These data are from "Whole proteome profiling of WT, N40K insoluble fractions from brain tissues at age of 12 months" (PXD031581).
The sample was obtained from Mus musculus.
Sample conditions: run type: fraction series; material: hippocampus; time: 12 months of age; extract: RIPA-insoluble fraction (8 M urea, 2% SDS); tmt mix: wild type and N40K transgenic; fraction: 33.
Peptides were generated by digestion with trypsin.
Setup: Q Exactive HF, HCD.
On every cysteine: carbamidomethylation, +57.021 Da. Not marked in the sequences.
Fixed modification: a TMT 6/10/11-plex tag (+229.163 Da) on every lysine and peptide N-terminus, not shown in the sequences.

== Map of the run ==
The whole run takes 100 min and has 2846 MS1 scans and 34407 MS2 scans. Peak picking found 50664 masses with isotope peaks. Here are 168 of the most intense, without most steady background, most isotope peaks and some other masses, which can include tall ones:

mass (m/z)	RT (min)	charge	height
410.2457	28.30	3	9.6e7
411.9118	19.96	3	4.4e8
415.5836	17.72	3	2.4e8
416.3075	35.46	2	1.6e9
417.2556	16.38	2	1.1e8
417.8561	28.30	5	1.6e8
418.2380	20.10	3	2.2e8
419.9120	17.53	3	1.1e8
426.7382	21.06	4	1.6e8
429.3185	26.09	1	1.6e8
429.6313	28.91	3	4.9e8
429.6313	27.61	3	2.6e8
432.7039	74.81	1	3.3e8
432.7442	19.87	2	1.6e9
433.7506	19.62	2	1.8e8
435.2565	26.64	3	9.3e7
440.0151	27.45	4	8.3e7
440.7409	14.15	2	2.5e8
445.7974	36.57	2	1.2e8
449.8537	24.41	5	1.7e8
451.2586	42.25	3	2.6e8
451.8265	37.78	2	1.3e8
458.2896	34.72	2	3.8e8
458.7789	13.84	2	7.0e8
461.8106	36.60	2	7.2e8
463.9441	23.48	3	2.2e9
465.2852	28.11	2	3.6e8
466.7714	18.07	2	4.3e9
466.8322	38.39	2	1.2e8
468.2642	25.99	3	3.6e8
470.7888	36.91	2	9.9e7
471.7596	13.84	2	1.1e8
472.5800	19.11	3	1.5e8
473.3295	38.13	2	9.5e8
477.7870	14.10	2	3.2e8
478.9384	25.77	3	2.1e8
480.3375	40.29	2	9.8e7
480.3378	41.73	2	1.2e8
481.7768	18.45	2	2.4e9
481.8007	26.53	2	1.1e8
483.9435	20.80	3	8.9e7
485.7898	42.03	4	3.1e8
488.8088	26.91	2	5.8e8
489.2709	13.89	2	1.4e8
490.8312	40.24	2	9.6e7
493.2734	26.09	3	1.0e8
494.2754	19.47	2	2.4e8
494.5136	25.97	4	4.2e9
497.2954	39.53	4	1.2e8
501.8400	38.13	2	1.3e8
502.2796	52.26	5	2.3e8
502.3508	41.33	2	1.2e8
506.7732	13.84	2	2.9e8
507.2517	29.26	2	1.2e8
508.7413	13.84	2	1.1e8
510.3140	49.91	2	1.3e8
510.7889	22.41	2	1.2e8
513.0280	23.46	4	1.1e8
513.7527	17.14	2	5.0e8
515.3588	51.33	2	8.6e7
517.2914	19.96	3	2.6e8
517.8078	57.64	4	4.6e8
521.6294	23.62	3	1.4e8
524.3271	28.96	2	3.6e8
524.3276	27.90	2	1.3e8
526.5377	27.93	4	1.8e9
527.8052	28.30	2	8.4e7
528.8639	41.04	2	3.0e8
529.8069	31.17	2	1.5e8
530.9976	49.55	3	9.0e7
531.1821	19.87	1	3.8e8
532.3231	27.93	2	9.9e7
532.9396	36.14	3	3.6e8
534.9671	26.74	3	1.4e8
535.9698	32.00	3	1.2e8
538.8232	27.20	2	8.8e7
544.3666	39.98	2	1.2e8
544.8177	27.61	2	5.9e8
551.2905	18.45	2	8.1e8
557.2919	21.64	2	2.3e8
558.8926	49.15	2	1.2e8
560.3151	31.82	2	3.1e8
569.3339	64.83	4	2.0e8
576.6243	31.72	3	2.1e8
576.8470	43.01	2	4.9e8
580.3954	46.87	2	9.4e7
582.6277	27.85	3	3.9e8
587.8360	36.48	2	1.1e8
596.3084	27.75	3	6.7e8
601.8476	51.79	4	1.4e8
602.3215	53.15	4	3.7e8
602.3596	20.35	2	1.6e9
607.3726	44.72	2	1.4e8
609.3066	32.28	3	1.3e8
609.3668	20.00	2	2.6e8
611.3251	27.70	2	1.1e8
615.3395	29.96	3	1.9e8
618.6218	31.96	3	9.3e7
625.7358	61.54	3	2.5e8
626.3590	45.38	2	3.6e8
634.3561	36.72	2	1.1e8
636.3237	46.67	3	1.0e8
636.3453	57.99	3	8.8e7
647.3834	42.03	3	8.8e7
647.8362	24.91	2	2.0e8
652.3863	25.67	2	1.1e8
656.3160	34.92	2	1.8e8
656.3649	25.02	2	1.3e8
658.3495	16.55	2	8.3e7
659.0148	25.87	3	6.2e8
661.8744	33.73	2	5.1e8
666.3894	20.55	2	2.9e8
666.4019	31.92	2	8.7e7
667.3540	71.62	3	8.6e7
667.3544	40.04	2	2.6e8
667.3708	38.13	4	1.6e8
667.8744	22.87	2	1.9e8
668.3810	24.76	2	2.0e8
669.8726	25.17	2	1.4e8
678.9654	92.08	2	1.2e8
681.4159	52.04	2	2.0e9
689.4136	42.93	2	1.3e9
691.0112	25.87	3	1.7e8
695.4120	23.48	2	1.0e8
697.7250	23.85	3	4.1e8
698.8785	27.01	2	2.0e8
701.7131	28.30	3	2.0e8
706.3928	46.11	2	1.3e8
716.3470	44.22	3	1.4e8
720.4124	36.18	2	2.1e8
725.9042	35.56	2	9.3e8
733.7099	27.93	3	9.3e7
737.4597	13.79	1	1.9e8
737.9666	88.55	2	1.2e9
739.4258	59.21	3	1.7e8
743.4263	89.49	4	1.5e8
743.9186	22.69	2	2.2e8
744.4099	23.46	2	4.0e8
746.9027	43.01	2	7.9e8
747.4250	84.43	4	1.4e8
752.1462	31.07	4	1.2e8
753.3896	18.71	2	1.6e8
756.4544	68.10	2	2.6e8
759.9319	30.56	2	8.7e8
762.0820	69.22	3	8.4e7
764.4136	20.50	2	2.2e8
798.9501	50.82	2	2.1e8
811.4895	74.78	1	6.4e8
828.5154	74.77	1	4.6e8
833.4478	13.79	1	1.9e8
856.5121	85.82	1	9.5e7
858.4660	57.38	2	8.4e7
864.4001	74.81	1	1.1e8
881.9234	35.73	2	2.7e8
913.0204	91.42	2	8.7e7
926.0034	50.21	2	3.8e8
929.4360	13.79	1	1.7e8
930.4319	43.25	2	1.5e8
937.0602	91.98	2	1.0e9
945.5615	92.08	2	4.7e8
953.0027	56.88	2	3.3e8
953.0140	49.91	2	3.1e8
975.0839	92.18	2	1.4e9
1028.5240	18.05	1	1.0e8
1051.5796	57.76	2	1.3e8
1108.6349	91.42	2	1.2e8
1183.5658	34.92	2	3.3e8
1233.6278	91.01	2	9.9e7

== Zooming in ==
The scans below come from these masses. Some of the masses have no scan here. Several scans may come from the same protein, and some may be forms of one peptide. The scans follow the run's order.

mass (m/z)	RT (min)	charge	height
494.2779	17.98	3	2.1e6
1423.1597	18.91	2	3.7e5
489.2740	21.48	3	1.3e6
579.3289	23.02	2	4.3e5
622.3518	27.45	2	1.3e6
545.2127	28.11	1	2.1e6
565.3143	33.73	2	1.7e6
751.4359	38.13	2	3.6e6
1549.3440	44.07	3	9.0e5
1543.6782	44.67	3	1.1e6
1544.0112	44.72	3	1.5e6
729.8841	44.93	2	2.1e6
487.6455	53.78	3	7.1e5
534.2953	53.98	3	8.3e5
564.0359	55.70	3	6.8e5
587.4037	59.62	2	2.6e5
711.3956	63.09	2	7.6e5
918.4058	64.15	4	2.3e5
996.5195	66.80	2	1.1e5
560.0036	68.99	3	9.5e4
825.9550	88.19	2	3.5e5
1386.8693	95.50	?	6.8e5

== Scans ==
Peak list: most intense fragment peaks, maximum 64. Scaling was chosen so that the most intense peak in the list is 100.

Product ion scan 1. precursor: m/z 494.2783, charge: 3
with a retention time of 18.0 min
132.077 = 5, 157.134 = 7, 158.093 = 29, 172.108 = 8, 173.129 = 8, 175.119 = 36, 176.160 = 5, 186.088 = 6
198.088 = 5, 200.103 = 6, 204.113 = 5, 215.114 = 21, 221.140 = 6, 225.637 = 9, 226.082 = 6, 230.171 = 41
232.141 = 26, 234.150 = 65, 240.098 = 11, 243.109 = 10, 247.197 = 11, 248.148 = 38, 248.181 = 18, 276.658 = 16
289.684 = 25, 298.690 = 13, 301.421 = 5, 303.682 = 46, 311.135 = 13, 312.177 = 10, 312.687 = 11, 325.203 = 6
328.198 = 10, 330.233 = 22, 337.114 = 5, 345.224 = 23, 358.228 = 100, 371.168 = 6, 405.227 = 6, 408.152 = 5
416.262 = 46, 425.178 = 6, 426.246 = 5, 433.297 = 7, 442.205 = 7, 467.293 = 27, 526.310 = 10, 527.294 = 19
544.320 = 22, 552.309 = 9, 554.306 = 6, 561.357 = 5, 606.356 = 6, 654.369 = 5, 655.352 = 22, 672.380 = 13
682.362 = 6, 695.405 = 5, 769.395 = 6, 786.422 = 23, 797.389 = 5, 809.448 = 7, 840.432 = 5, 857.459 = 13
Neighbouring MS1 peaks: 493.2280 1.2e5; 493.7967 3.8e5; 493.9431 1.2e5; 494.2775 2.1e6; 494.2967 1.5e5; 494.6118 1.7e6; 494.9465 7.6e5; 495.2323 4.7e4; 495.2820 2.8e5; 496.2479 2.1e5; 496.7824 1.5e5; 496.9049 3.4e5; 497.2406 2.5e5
What it could be:
* QH(ox)LANQQALGR (prob. 0.60)
From: Laminin subunit beta-2 (Lamb2, Q61292), if the peptide is right
Matched peaks: {"175.119": "y1", "232.141": "y2", "345.224": "y3", "416.262": "y4", "544.320": "y5", "672.380": "y6", "786.422": "y7", "857.459": "y8", "358.228": "b1", "312.687": "b3++", "695.405": "b4", "809.448": "b5", "405.227": "b5++", "158.093": "y1-NH3", "215.114": "y2-NH3", "328.198": "y3-NH3", "527.294": "y5-NH3", "655.352": "y6-NH3", "769.395": "y7-NH3", "840.432": "y8-NH3", "606.356": "b3-H2O", "303.682": "b3-H2O++", "330.233": "a1", "172.108": "QA-CO internal", "186.088": "AN internal", "200.103": "QA internal", "243.109": "NQ internal", "371.168": "NQQ internal", "442.205": "ANQQ internal", "230.171": "whole tag"}

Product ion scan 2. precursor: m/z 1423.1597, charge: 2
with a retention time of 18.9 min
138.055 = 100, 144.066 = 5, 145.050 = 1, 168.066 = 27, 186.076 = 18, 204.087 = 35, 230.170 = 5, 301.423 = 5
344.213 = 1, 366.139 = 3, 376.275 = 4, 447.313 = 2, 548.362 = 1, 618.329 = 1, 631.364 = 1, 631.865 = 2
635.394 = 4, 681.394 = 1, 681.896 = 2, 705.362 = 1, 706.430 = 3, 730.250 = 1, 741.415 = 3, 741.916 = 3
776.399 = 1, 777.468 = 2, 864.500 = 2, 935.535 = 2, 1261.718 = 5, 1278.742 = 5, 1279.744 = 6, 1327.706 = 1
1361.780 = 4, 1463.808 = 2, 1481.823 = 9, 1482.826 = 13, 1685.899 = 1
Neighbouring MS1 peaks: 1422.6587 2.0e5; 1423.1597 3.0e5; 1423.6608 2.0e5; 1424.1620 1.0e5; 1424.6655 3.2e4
What it could be:
* NASAASTAK with an N-glycan of about 1566 Da, composition not settled, taking the precursor as the M+1 isotope peak (prob. 0.90)
From: Laminin subunit beta-2 (Lamb2, Q61292)
Matched peaks: {"376.275": "y1", "447.313": "y2", "548.362": "y3", "635.394": "y4", "706.430": "y5", "777.468": "y6", "864.500": "y7", "935.535": "y8", "344.213": "b1", "138.055": "HexNAc fragment", "144.066": "HexNAc fragment", "168.066": "HexNAc-2H2O", "186.076": "HexNAc-H2O", "204.087": "HexNAc", "366.139": "HexHexNAc", "741.415": "Y1++", "1278.742": "Y0", "1481.823": "Y1", "230.170": "whole tag", "741.916": "Y1++ iso1", "1279.744": "Y0 iso1", "1482.826": "Y1 iso1"}

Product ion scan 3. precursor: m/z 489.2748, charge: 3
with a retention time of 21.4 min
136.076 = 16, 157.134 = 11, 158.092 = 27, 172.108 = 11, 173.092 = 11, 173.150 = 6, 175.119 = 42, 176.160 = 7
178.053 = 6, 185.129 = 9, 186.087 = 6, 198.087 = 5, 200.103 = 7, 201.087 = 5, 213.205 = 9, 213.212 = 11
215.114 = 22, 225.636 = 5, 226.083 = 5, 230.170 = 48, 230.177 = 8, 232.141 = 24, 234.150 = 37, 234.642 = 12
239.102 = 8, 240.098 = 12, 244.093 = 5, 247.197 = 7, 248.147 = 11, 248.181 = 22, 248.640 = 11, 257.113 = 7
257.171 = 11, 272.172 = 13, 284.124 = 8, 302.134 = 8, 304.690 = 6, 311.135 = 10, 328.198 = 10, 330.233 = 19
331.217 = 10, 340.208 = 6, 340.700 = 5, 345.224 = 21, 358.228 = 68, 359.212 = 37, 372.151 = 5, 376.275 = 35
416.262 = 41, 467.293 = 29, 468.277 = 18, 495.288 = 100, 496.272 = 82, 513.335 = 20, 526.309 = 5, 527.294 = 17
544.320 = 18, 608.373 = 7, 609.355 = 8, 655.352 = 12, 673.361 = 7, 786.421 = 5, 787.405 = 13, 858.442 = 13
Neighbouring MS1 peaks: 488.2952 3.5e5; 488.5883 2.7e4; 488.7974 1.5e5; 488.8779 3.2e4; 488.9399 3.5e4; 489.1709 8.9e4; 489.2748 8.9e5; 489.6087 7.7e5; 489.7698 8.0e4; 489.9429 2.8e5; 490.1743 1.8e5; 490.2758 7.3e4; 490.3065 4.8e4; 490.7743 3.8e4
What it could be:
* QHLANQ(deam)QALGR (prob. 0.90)
* QHLAN(deam)QQALGR (prob. 0.05)
Same sequence; the site is what is uncertain.
From: Laminin subunit beta-2 (Lamb2, Q61292)
Matched peaks, assuming the first: {"175.119": "y1", "232.141": "y2", "345.224": "y3", "416.262": "y4", "544.320": "y5", "673.361": "y6", "787.405": "y7", "858.442": "y8", "358.228": "b1", "495.288": "b2", "248.147": "b2++", "608.373": "b3", "304.690": "b3++", "340.208": "b4++", "158.092": "y1-NH3", "215.114": "y2-NH3", "328.198": "y3-NH3", "527.294": "y5-NH3", "330.233": "a1", "467.293": "a2", "157.134": "LA-CO internal", "172.108": "QA-CO internal", "185.129": "LA internal", "186.087": "AN internal", "200.103": "QA internal", "244.093": "NQ(deam) internal", "372.151": "NQ(deam)Q internal", "230.170": "whole tag"}

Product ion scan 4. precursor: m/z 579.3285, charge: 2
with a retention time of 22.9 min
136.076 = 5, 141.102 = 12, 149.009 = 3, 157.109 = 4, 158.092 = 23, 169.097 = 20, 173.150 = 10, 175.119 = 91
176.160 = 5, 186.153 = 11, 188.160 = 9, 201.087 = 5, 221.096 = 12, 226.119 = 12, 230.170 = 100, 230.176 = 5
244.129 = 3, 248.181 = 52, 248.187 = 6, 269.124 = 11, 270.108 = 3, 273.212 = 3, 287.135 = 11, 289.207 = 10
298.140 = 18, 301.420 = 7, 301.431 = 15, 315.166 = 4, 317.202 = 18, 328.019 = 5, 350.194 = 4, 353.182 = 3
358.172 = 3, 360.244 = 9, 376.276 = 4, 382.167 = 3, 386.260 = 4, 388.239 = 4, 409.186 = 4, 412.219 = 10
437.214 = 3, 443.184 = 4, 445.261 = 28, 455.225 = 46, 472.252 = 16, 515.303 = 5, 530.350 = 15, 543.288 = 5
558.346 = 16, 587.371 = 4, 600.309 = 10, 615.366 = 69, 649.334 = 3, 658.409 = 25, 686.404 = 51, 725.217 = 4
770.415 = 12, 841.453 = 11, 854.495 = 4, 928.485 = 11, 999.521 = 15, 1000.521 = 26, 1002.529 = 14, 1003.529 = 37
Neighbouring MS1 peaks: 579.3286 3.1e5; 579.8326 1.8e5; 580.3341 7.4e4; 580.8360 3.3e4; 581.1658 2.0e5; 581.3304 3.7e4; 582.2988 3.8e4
What it could be:
* SAGLGAPAER (prob. 0.99)
From: Ras-associating and dilute domain-containing protein (Radil, Q69Z89)
Matched peaks: {"175.119": "y1", "472.252": "y4", "543.288": "y5", "600.309": "y6", "770.415": "y8", "841.453": "y9", "317.202": "b1", "388.239": "b2", "445.261": "b3", "558.346": "b4", "615.366": "b5", "686.404": "b6", "854.495": "b8", "157.109": "y1-H2O", "158.092": "y1-NH3", "287.135": "y2-NH3", "358.172": "y3-NH3", "455.225": "y4-NH3", "289.207": "a1", "360.244": "a2", "530.350": "a4", "587.371": "a5", "658.409": "a6", "141.102": "AP-CO internal", "169.097": "AP internal", "201.087": "AE internal", "226.119": "GAP internal", "298.140": "PAE internal", "230.170": "whole tag"}

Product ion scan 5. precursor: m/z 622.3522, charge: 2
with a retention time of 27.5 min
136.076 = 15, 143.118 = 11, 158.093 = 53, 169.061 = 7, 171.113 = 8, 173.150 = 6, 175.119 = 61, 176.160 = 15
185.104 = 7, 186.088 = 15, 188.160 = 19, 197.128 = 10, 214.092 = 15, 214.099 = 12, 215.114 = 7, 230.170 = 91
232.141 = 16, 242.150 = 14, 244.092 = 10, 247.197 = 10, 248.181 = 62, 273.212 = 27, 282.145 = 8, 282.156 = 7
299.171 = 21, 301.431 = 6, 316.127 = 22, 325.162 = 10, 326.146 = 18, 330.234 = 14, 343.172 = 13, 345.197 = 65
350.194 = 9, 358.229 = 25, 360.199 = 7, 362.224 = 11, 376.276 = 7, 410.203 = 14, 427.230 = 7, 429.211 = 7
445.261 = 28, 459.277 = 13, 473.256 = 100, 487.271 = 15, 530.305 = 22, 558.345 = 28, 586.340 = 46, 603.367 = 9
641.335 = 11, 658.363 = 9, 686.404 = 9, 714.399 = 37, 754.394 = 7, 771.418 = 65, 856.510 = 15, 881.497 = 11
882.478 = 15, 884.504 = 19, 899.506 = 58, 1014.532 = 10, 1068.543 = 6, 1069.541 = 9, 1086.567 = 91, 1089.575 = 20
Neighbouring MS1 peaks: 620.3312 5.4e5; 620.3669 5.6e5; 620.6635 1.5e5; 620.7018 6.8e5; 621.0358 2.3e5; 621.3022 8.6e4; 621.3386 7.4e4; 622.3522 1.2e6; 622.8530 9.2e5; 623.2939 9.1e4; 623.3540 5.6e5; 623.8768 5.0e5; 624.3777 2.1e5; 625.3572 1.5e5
What it could be:
* DQIQGLQGR (prob. 0.99)
From: Fibroleukin (Fgl2, P12804)
Matched peaks: {"175.119": "y1", "232.141": "y2", "360.199": "y3", "530.305": "y5", "658.363": "y6", "899.506": "y8", "345.197": "b1", "473.256": "b2", "586.340": "b3", "714.399": "b4", "771.418": "b5", "884.504": "b6", "158.093": "y1-NH3", "215.114": "y2-NH3", "343.172": "y3-NH3", "641.335": "y6-NH3", "882.478": "y8-NH3", "754.394": "b5-NH3", "445.261": "a2", "558.345": "a3", "686.404": "a4", "856.510": "a6", "143.118": "GL-CO internal", "171.113": "GL internal", "186.088": "QG internal", "242.150": "QI internal", "299.171": "IQG internal", "427.230": "QIQG internal", "230.170": "whole tag"}

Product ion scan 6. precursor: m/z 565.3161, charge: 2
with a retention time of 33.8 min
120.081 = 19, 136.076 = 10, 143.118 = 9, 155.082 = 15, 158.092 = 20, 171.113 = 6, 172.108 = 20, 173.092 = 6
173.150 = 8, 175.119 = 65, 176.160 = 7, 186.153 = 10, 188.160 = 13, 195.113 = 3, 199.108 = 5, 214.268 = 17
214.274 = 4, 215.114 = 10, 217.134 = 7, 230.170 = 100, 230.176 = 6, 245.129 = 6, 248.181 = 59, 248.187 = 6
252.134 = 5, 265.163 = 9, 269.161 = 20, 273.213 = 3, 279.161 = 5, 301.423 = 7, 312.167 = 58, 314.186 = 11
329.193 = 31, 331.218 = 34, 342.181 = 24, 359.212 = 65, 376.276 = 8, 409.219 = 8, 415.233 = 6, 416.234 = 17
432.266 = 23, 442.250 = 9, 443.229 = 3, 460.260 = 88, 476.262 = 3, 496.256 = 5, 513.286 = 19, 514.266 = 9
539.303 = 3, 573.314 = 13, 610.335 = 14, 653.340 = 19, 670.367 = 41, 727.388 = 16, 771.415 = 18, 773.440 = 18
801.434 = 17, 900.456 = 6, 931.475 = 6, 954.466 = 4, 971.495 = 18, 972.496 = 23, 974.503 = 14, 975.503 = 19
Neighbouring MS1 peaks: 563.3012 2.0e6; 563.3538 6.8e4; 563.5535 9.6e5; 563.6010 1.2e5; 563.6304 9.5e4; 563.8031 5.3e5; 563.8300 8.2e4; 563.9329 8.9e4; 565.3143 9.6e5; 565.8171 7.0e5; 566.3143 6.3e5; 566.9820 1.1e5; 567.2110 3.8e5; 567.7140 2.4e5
What it could be:
* ETPPFPGR (prob. 0.99)
From: Leucine-rich repeat-containing protein 49 (Lrrc49, Q91YK0)
Matched peaks: {"175.119": "y1", "329.193": "y3", "476.262": "y4", "573.314": "y5", "670.367": "y6", "771.415": "y7", "359.212": "b1", "460.260": "b2", "801.434": "b5", "158.092": "y1-NH3", "215.114": "y2-NH3", "312.167": "y3-NH3", "653.340": "y6-NH3", "442.250": "b2-H2O", "539.303": "b3-H2O", "331.218": "a1", "432.266": "a2", "773.440": "a5", "155.082": "PG internal", "171.113": "TP-CO internal", "195.113": "PP internal", "199.108": "TP internal", "217.134": "PF-CO internal", "245.129": "PF internal", "342.181": "PPF internal", "443.229": "TPPF internal", "496.256": "PPFPG internal", "120.081": "immonium F", "230.170": "whole tag"}

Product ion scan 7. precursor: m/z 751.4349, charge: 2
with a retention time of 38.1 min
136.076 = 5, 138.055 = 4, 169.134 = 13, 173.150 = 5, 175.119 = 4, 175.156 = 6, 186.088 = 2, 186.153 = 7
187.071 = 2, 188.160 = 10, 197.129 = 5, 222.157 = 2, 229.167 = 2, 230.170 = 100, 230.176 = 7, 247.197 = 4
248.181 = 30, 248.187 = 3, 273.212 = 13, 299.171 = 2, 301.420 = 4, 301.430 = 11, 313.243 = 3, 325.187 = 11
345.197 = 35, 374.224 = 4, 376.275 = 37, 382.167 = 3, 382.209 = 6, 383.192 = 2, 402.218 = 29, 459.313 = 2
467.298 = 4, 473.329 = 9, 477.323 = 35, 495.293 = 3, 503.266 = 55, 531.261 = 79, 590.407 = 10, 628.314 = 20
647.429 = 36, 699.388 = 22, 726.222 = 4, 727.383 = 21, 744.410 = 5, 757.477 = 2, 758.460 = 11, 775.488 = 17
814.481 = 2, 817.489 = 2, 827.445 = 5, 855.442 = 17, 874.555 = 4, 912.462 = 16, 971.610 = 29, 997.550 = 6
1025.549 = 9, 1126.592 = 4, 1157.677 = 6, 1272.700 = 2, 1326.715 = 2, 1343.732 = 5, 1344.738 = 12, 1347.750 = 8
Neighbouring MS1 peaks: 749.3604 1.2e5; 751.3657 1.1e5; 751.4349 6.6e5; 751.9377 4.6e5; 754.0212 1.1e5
What it could be:
* DGEPVQGLTK (prob. 0.99)
From: Alpha-mannosidase 2C1 (Man2c1, Q91W89)
Matched peaks: {"376.275": "y1", "477.323": "y2", "590.407": "y3", "647.429": "y4", "775.488": "y5", "874.555": "y6", "971.610": "y7", "1157.677": "y9", "345.197": "b1", "402.218": "b2", "531.261": "b3", "628.314": "b4", "727.383": "b5", "855.442": "b6", "912.462": "b7", "1025.549": "b8", "1126.592": "b9", "459.313": "y2-H2O", "757.477": "y5-H2O", "758.460": "y5-NH3", "374.224": "a2", "503.266": "a3", "699.388": "a5", "827.445": "a6", "997.550": "a8", "169.134": "PV-CO internal", "186.088": "QG internal", "187.071": "GE internal", "197.129": "PV internal", "299.171": "QGL internal", "325.187": "PVQ internal", "382.209": "PVQG internal", "383.192": "GEPV internal", "495.293": "PVQGL internal", "230.170": "whole tag"}

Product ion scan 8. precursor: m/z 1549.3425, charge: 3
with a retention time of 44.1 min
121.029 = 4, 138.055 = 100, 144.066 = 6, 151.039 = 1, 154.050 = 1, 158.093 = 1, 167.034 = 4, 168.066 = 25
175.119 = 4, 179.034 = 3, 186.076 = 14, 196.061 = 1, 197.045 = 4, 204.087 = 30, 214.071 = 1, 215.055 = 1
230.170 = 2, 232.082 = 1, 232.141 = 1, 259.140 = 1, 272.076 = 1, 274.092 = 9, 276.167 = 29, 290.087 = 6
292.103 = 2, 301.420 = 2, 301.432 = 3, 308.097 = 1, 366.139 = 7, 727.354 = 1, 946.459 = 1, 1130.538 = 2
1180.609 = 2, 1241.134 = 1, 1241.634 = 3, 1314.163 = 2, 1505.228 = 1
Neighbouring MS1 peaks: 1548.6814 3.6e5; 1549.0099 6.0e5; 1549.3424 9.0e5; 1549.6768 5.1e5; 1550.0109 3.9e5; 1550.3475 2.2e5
What it could be: unassigned

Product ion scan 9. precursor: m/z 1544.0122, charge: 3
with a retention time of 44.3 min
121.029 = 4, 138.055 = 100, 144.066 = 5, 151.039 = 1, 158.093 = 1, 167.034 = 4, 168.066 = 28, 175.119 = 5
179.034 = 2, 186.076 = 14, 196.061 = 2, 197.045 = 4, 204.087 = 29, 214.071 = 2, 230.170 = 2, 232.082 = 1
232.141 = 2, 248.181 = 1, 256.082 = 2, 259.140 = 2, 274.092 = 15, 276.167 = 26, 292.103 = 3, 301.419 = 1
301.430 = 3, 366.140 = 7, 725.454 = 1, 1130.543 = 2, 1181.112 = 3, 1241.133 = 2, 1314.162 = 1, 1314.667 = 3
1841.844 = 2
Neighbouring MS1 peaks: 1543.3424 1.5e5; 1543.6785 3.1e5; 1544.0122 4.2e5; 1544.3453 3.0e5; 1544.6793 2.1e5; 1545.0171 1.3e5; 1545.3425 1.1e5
What it could be: no reliable match

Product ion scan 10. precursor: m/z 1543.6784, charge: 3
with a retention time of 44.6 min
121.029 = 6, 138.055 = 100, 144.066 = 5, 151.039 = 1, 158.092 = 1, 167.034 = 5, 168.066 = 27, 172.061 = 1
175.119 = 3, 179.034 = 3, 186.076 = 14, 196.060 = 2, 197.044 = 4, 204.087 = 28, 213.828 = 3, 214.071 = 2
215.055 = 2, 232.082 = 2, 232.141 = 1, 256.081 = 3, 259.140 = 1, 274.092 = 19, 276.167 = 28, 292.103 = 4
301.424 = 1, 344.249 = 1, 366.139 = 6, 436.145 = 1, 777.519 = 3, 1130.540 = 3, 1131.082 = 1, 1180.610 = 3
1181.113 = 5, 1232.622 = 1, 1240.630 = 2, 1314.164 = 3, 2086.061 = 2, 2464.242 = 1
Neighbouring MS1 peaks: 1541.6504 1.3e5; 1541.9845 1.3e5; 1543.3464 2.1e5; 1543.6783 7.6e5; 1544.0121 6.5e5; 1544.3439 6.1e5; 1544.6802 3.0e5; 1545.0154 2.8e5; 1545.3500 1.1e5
What it could be: no reliable match

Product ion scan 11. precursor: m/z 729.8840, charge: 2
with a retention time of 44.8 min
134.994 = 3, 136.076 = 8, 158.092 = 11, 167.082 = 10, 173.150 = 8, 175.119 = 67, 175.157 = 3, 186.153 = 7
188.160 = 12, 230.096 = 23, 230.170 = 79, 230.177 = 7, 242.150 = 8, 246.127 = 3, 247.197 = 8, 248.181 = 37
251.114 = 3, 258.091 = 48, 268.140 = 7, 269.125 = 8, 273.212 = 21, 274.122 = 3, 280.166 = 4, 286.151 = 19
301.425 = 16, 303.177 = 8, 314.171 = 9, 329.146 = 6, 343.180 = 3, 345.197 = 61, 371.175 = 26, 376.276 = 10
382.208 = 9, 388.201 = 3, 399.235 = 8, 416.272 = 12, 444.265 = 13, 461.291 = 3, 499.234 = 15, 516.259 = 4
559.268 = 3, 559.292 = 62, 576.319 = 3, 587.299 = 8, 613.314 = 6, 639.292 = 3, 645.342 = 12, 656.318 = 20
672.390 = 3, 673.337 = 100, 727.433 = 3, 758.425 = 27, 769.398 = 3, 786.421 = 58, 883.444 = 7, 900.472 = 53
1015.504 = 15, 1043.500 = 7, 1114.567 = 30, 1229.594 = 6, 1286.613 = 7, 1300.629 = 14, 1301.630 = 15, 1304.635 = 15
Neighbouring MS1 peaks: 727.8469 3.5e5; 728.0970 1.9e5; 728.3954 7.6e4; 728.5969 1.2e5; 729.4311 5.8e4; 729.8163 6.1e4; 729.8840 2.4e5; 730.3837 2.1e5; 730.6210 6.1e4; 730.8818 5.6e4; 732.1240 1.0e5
What it could be:
* DVDNLPCLQR (prob. 0.99)
From: Leucine-rich repeat-containing protein 49 (Lrrc49, Q91YK0)
Matched peaks: {"175.119": "y1", "303.177": "y2", "900.472": "y7", "1015.504": "y8", "1114.567": "y9", "345.197": "b1", "444.265": "b2", "559.292": "b3", "673.337": "b4", "786.421": "b5", "1043.500": "b7", "158.092": "y1-NH3", "286.151": "y2-NH3", "399.235": "y3-NH3", "559.268": "y4-NH3", "883.444": "y7-NH3", "769.398": "b5-NH3", "416.272": "a2", "645.342": "a4", "758.425": "a5", "230.096": "PC-CO internal", "242.150": "LQ internal", "246.127": "CL-CO internal", "258.091": "PC internal", "274.122": "CL internal", "329.146": "VDN internal", "371.175": "LPC internal", "499.234": "PCLQ internal", "230.170": "whole tag"}

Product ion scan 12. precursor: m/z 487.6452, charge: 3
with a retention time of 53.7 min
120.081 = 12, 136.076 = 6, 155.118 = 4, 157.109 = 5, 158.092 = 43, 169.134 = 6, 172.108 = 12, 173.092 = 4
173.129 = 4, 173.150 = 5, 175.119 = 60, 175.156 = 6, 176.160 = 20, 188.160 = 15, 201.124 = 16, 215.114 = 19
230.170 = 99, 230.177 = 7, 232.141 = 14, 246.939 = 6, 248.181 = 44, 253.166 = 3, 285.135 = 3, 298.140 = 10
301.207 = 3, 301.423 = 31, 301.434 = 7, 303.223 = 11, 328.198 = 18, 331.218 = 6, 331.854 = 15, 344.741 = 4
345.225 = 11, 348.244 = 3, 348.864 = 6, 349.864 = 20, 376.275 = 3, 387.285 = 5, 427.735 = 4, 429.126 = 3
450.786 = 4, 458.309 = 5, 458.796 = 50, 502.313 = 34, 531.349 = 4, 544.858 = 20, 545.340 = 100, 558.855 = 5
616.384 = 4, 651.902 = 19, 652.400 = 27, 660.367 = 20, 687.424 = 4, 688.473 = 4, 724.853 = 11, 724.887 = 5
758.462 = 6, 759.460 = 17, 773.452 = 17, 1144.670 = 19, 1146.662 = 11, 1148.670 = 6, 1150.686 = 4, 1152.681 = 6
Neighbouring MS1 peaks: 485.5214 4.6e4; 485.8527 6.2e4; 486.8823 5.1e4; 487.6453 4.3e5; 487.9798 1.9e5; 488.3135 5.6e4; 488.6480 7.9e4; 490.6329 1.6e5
What it could be:
* TKIDSLLGR (prob. 0.99)
From: RNA-binding Raly-like protein (Ralyl, Q8BTF8)
Matched peaks: {"175.119": "y1", "232.141": "y2", "345.225": "y3", "458.309": "y4", "545.340": "y5", "660.367": "y6", "773.452": "y7", "331.218": "b1", "688.473": "b2", "344.741": "b2++", "458.796": "b4++", "502.313": "b5++", "558.855": "b6++", "157.109": "y1-H2O", "158.092": "y1-NH3", "215.114": "y2-NH3", "328.198": "y3-NH3", "303.223": "a1", "173.129": "SL-CO internal", "201.124": "SL internal", "230.170": "whole tag"}

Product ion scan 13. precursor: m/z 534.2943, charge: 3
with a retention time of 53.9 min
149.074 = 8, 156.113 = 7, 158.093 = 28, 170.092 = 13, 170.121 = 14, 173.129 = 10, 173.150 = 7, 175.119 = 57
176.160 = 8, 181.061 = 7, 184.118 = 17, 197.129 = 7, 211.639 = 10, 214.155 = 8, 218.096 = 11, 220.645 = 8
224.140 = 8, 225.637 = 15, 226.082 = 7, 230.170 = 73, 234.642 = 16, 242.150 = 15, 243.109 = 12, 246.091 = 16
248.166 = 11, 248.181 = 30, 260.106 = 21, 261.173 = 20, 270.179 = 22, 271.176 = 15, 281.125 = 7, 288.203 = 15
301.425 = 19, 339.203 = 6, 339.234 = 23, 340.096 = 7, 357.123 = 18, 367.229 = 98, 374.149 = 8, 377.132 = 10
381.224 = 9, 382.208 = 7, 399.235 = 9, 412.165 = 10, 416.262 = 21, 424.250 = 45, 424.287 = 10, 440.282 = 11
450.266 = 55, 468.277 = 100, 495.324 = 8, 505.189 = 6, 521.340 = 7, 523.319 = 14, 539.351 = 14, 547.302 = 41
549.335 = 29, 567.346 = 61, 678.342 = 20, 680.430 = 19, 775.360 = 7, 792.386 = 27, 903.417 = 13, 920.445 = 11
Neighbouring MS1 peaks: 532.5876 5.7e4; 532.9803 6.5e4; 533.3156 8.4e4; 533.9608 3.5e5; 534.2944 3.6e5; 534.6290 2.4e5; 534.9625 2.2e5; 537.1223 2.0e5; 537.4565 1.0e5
What it could be:
* HTVLQNMMQLR selected as M+1 (prob. 0.99)
From: Leucine-rich repeat-containing protein 49 (Lrrc49, Q91YK0)
Matched peaks: {"175.119": "y1", "288.203": "y2", "416.262": "y3", "547.302": "y4", "678.342": "y5", "792.386": "y6", "920.445": "y7", "367.229": "b1", "184.118": "b1++", "468.277": "b2", "234.642": "b2++", "567.346": "b3", "680.430": "b4", "158.093": "y1-NH3", "271.176": "y2-NH3", "399.235": "y3-NH3", "775.360": "y6-NH3", "903.417": "y7-NH3", "450.266": "b2-H2O", "225.637": "b2-H2O++", "549.335": "b3-H2O", "339.234": "a1", "440.282": "a2", "539.351": "a3", "214.155": "LQ-CO internal", "218.096": "NM-CO internal", "242.150": "LQ internal", "243.109": "QN internal", "246.091": "NM internal", "260.106": "MQ internal", "374.149": "QNM internal", "377.132": "NMM internal", "505.189": "QNMM internal", "230.170": "whole tag"}

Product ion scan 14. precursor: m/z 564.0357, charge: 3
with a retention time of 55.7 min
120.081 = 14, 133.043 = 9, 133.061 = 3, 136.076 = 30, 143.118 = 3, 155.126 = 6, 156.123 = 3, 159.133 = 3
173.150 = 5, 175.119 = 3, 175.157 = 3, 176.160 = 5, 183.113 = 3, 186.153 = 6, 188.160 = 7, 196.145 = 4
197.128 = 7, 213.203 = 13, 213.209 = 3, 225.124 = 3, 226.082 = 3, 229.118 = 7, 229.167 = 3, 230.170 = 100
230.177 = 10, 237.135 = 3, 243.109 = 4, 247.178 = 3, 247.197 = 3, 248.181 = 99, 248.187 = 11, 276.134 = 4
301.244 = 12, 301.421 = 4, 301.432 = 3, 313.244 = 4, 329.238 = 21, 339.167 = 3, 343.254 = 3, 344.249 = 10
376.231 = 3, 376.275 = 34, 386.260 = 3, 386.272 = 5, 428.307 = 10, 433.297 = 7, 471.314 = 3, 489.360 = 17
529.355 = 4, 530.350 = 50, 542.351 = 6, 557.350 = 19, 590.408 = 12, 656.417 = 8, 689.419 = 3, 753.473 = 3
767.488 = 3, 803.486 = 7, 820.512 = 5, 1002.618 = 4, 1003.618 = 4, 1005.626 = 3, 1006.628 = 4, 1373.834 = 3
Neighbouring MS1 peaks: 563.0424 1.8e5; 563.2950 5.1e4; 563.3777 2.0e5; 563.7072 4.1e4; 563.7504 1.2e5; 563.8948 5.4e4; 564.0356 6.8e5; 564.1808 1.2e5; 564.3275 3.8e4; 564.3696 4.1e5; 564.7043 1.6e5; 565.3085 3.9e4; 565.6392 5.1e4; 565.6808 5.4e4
What it could be:
* VVEVFKPGK (prob. 0.99)
From: S-adenosylmethionine decarboxylase proenzyme 1 (Amd1, P0DMN7) (or a close relative)
Matched peaks: {"376.275": "y1", "433.297": "y2", "530.350": "y3", "329.238": "b1", "428.307": "b2", "557.350": "b3", "656.417": "b4", "803.486": "b5", "301.244": "a1", "529.355": "a3", "120.081": "immonium F", "230.170": "whole tag"}

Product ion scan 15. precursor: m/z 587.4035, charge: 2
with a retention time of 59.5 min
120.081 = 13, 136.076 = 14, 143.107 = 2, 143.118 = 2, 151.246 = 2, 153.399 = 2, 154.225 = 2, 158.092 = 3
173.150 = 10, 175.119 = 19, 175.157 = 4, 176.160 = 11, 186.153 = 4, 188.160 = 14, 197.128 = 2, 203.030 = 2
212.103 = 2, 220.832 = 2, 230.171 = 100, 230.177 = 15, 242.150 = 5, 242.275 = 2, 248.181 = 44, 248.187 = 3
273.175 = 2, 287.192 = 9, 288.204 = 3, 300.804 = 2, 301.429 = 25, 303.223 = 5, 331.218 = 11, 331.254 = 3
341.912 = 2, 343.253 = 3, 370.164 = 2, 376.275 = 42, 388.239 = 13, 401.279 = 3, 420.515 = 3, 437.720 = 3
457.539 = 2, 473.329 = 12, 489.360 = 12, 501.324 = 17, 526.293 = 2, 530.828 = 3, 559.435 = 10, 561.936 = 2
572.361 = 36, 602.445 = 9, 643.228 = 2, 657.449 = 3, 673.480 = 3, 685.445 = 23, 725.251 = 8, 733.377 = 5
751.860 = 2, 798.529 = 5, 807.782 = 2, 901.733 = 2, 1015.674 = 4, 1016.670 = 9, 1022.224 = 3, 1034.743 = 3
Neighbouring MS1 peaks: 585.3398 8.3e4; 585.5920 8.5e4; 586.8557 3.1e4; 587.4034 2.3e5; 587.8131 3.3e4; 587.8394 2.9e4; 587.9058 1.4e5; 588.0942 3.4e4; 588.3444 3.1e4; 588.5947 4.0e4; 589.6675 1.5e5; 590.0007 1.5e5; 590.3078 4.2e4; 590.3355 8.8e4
What it could be:
* TGLALIK (prob. 0.99)
From: bMERB domain-containing protein 1 (Bmerb1, Q8R1Y2)
Matched peaks: {"376.275": "y1", "489.360": "y2", "602.445": "y3", "673.480": "y4", "331.218": "b1", "388.239": "b2", "501.324": "b3", "572.361": "b4", "685.445": "b5", "798.529": "b6", "303.223": "a1", "473.329": "a3", "657.449": "a5", "242.150": "GLA internal", "230.171": "whole tag"}

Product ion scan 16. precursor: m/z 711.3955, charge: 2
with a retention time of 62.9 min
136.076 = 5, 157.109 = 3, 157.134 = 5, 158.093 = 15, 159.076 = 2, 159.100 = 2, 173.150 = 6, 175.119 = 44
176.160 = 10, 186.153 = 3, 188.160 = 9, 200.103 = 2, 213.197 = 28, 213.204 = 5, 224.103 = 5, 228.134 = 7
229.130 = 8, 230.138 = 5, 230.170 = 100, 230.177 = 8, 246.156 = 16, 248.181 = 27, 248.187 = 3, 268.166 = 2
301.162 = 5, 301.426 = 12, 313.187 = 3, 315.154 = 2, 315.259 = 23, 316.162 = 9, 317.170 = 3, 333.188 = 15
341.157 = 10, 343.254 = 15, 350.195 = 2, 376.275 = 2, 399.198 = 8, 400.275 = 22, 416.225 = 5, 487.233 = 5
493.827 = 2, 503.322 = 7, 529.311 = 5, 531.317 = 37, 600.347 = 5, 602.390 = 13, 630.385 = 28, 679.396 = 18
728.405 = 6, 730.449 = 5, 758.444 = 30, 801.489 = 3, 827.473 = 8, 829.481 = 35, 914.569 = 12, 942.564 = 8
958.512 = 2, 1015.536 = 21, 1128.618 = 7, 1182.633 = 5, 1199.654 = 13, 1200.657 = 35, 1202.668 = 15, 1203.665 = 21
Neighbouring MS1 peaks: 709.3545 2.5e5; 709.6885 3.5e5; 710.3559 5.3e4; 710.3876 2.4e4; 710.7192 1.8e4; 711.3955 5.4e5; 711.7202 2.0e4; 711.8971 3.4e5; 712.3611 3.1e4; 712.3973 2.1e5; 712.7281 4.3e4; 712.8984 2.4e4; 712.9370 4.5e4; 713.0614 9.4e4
What it could be:
* LGMVQAIM(ox)SAR (prob. 0.99)
From: Laminin subunit beta-2 (Lamb2, Q61292)
Matched peaks: {"175.119": "y1", "246.156": "y2", "333.188": "y3", "343.254": "b1", "400.275": "b2", "531.317": "b3", "630.385": "b4", "758.444": "b5", "829.481": "b6", "942.564": "b7", "157.109": "y1-H2O", "158.093": "y1-NH3", "229.130": "y2-NH3", "316.162": "y3-NH3", "416.225": "y4-CH4SO", "529.311": "y5-CH4SO", "600.347": "y6-CH4SO", "728.405": "y7-CH4SO", "827.473": "y8-CH4SO", "958.512": "y9-CH4SO", "1015.536": "y10-CH4SO", "315.259": "a1", "503.322": "a3", "602.390": "a4", "730.449": "a5", "801.489": "a6", "914.569": "a7", "679.396": "prec-CH4SO++", "313.187": "QAI internal", "230.170": "whole tag"}

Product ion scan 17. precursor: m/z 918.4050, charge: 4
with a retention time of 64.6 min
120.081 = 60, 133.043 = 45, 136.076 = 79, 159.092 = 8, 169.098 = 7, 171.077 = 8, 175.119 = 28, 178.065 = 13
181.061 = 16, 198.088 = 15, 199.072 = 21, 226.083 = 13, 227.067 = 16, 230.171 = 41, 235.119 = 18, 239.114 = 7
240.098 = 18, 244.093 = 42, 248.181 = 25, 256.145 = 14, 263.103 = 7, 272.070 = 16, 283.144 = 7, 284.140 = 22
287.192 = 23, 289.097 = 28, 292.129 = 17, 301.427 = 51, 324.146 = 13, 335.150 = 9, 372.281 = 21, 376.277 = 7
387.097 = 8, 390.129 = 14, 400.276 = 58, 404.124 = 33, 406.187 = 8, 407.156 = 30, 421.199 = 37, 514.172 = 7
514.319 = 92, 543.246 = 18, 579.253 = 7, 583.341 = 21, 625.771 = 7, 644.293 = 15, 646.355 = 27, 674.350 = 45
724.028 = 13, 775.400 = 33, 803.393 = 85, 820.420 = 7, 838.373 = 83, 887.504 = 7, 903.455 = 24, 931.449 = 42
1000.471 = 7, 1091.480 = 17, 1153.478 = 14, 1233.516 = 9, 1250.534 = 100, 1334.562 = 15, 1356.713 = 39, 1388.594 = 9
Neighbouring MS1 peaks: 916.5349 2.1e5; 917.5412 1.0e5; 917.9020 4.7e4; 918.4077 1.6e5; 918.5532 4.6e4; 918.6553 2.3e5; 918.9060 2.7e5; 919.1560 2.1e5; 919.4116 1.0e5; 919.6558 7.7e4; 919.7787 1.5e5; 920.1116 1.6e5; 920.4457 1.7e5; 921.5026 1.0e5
What it could be:
* GLNCEQCQDFYQDLPWHPAEDGHTHACR (prob. 0.99)
From: Laminin subunit beta-2 (Lamb2, Q61292)
Matched peaks: {"175.119": "y1", "335.150": "y2", "406.187": "y3", "543.246": "y4", "644.293": "y5", "838.373": "y7", "1153.478": "y10", "1250.534": "y11", "625.771": "y11++", "287.192": "b1", "400.276": "b2", "514.319": "b3", "674.350": "b4", "803.393": "b5", "931.449": "b6", "1091.480": "b7", "1334.562": "b9", "1233.516": "y11-NH3", "372.281": "a2", "646.355": "a4", "775.400": "a5", "903.455": "a6", "169.098": "PA internal", "235.119": "HP internal", "239.114": "HT internal", "244.093": "QD internal", "256.145": "PW-CO internal", "263.103": "DF internal", "284.140": "PW internal", "289.097": "QC internal", "292.129": "YQ internal", "324.146": "WH internal", "404.124": "NCE internal", "407.156": "YQD internal", "421.199": "PWH internal", "120.081": "immonium F", "133.043": "immonium C(cam)", "136.076": "immonium Y", "159.092": "immonium W", "230.171": "whole tag"}

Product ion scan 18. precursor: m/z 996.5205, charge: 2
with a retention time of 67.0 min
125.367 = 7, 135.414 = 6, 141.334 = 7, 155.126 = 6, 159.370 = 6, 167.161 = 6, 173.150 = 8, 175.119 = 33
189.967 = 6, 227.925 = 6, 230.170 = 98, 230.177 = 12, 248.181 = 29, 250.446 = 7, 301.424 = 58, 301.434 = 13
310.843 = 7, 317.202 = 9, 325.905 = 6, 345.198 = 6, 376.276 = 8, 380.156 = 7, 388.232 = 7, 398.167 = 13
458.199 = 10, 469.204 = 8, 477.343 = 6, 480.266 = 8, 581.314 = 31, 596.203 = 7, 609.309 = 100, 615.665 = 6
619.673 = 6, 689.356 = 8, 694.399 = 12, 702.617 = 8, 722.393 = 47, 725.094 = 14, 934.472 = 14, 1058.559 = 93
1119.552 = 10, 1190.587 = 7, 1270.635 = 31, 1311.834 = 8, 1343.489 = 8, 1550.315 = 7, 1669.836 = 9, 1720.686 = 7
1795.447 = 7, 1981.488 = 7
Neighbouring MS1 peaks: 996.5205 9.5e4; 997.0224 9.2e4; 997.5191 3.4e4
What it could be:
* SYELPDGQAITIGNER (prob. 0.75)
Matched peaks: {"175.119": "y1", "689.356": "y6", "1058.559": "y10", "1270.635": "y12", "317.202": "b1", "480.266": "b2", "609.309": "b3", "722.393": "b4", "934.472": "b6", "1119.552": "b8", "1190.587": "b9", "458.199": "y4-NH3", "581.314": "a3", "694.399": "a4", "398.167": "PDGQ internal", "469.204": "PDGQA internal", "230.170": "whole tag"}

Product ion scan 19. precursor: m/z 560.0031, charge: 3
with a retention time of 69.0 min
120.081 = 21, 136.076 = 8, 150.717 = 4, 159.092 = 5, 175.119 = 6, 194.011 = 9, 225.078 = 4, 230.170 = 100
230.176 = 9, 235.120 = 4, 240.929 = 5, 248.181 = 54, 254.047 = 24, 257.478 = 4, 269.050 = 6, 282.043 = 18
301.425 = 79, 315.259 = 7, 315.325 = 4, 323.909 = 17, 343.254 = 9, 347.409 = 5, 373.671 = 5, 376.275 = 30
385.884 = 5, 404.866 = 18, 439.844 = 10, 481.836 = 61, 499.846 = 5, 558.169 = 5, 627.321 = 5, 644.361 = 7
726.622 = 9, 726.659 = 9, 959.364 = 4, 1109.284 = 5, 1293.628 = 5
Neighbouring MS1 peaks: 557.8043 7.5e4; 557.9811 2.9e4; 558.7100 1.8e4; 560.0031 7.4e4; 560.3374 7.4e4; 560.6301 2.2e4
What it could be: unassigned

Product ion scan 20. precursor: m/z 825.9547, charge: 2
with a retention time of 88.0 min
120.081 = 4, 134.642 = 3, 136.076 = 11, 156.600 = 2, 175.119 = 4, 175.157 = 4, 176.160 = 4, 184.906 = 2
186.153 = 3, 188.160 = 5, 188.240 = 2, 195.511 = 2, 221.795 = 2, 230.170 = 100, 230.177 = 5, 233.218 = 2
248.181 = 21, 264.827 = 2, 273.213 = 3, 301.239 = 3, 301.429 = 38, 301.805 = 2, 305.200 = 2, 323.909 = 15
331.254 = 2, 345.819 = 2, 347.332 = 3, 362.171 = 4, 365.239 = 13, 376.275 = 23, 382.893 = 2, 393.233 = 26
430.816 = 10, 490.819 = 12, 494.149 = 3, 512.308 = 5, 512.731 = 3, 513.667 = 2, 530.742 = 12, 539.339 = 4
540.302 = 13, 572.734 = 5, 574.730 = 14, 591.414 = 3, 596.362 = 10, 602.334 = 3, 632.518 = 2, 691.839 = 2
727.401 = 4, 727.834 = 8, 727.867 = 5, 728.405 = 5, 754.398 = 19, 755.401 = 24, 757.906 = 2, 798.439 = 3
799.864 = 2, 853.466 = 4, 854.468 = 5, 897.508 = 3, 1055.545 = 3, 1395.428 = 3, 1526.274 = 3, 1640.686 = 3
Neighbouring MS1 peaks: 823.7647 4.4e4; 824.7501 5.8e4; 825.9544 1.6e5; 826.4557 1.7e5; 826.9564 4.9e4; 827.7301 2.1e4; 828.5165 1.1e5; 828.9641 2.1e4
What it could be:
* YFVDVAMGYK (prob. 0.99)
From: Tryptophan 5-hydroxylase 2 (Tph2, Q8CGV2)
Matched peaks: {"376.275": "y1", "539.339": "y2", "596.362": "y3", "727.401": "y4", "798.439": "y5", "897.508": "y6", "393.233": "b1", "540.302": "b2", "754.398": "b4", "853.466": "b5", "1055.545": "b7", "365.239": "a1", "512.308": "a2", "362.171": "FVD internal", "120.081": "immonium F", "136.076": "immonium Y", "230.170": "whole tag"}

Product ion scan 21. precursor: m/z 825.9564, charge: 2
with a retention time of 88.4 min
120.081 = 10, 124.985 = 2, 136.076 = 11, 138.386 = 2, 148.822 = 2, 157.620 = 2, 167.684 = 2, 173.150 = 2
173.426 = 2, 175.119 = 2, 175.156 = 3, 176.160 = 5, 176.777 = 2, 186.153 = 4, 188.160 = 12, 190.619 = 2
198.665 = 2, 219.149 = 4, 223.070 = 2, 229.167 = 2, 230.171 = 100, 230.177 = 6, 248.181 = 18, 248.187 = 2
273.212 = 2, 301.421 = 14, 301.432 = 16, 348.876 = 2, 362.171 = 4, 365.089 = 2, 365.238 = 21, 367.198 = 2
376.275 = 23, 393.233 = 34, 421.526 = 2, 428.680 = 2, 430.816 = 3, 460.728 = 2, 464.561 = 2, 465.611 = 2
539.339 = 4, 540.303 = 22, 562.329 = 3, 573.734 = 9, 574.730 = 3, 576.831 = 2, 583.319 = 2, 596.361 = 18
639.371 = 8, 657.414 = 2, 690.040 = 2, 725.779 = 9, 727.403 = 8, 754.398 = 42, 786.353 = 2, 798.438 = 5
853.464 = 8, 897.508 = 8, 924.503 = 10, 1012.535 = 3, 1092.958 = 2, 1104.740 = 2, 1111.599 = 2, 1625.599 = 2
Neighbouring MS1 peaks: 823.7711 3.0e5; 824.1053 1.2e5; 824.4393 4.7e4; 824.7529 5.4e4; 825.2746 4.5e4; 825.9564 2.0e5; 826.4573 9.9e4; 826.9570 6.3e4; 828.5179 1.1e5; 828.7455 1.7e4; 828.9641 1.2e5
Same precursor as scan 20 and at about the same time. Recurring here: that scan's b4, b5, y1, y2, y3, y4, y5 and y6.
What it could be:
* YFVDVAMGYK (prob. 0.99)
From: Tryptophan 5-hydroxylase 2 (Tph2, Q8CGV2)
Matched peaks: {"376.275": "y1", "539.339": "y2", "596.361": "y3", "727.403": "y4", "798.438": "y5", "897.508": "y6", "1012.535": "y7", "1111.599": "y8", "393.233": "b1", "540.303": "b2", "639.371": "b3", "754.398": "b4", "853.464": "b5", "924.503": "b6", "365.238": "a1", "362.171": "FVD internal", "120.081": "immonium F", "136.076": "immonium Y", "230.171": "whole tag"}

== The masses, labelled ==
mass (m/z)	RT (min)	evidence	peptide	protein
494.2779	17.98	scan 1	QH(ox)LANQQALGR (uncertain)	Lamb2, if the peptide is right
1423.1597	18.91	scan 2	NASAASTAK with an N-glycan of about 1566 Da, composition not settled, taking the precursor as the M+1 isotope peak	Lamb2
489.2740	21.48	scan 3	QHLANQ(deam)QALGR (site uncertain)	Lamb2
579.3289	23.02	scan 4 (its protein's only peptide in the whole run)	SAGLGAPAER	Radil (rests on one peptide)
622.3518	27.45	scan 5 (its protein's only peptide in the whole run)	DQIQGLQGR	Fgl2 (rests on one peptide)
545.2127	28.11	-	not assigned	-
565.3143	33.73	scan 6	ETPPFPGR	Lrrc49
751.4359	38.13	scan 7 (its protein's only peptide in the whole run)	DGEPVQGLTK	Man2c1 (rests on one peptide)
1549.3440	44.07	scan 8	not assigned	-
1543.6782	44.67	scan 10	not assigned	-
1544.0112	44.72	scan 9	not assigned	-
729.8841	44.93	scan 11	DVDNLPCLQR	Lrrc49
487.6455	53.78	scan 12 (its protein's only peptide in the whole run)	TKIDSLLGR	Ralyl (rests on one peptide)
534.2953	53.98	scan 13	HTVLQNMMQLR selected as M+1	Lrrc49
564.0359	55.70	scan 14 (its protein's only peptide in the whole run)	VVEVFKPGK	Amd1 (or a close relative) (rests on one peptide)
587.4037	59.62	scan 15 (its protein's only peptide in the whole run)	TGLALIK	Bmerb1 (rests on one peptide)
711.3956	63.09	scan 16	LGMVQAIM(ox)SAR	Lamb2
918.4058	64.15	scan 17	GLNCEQCQDFYQDLPWHPAEDGHTHACR	Lamb2
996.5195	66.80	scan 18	SYELPDGQAITIGNER (uncertain)	-
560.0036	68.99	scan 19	not assigned	-
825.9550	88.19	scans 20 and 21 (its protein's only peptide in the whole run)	YFVDVAMGYK	Tph2 (rests on one peptide)
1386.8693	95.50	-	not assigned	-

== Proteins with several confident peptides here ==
- Scans 2, 3, 16 and 17: 4 peptides of Laminin subunit beta-2 (Lamb2, Q61292). These scans cover residues 321-348, 1239-1258 and 1383-1393 of its 1799 residues. Scan 1 may belong here too.
- Scans 6, 11 and 13: 3 peptides of Leucine-rich repeat-containing protein 49 (Lrrc49, Q91YK0). These scans cover residues 43-50, 239-248 and 289-299 of its 686 residues.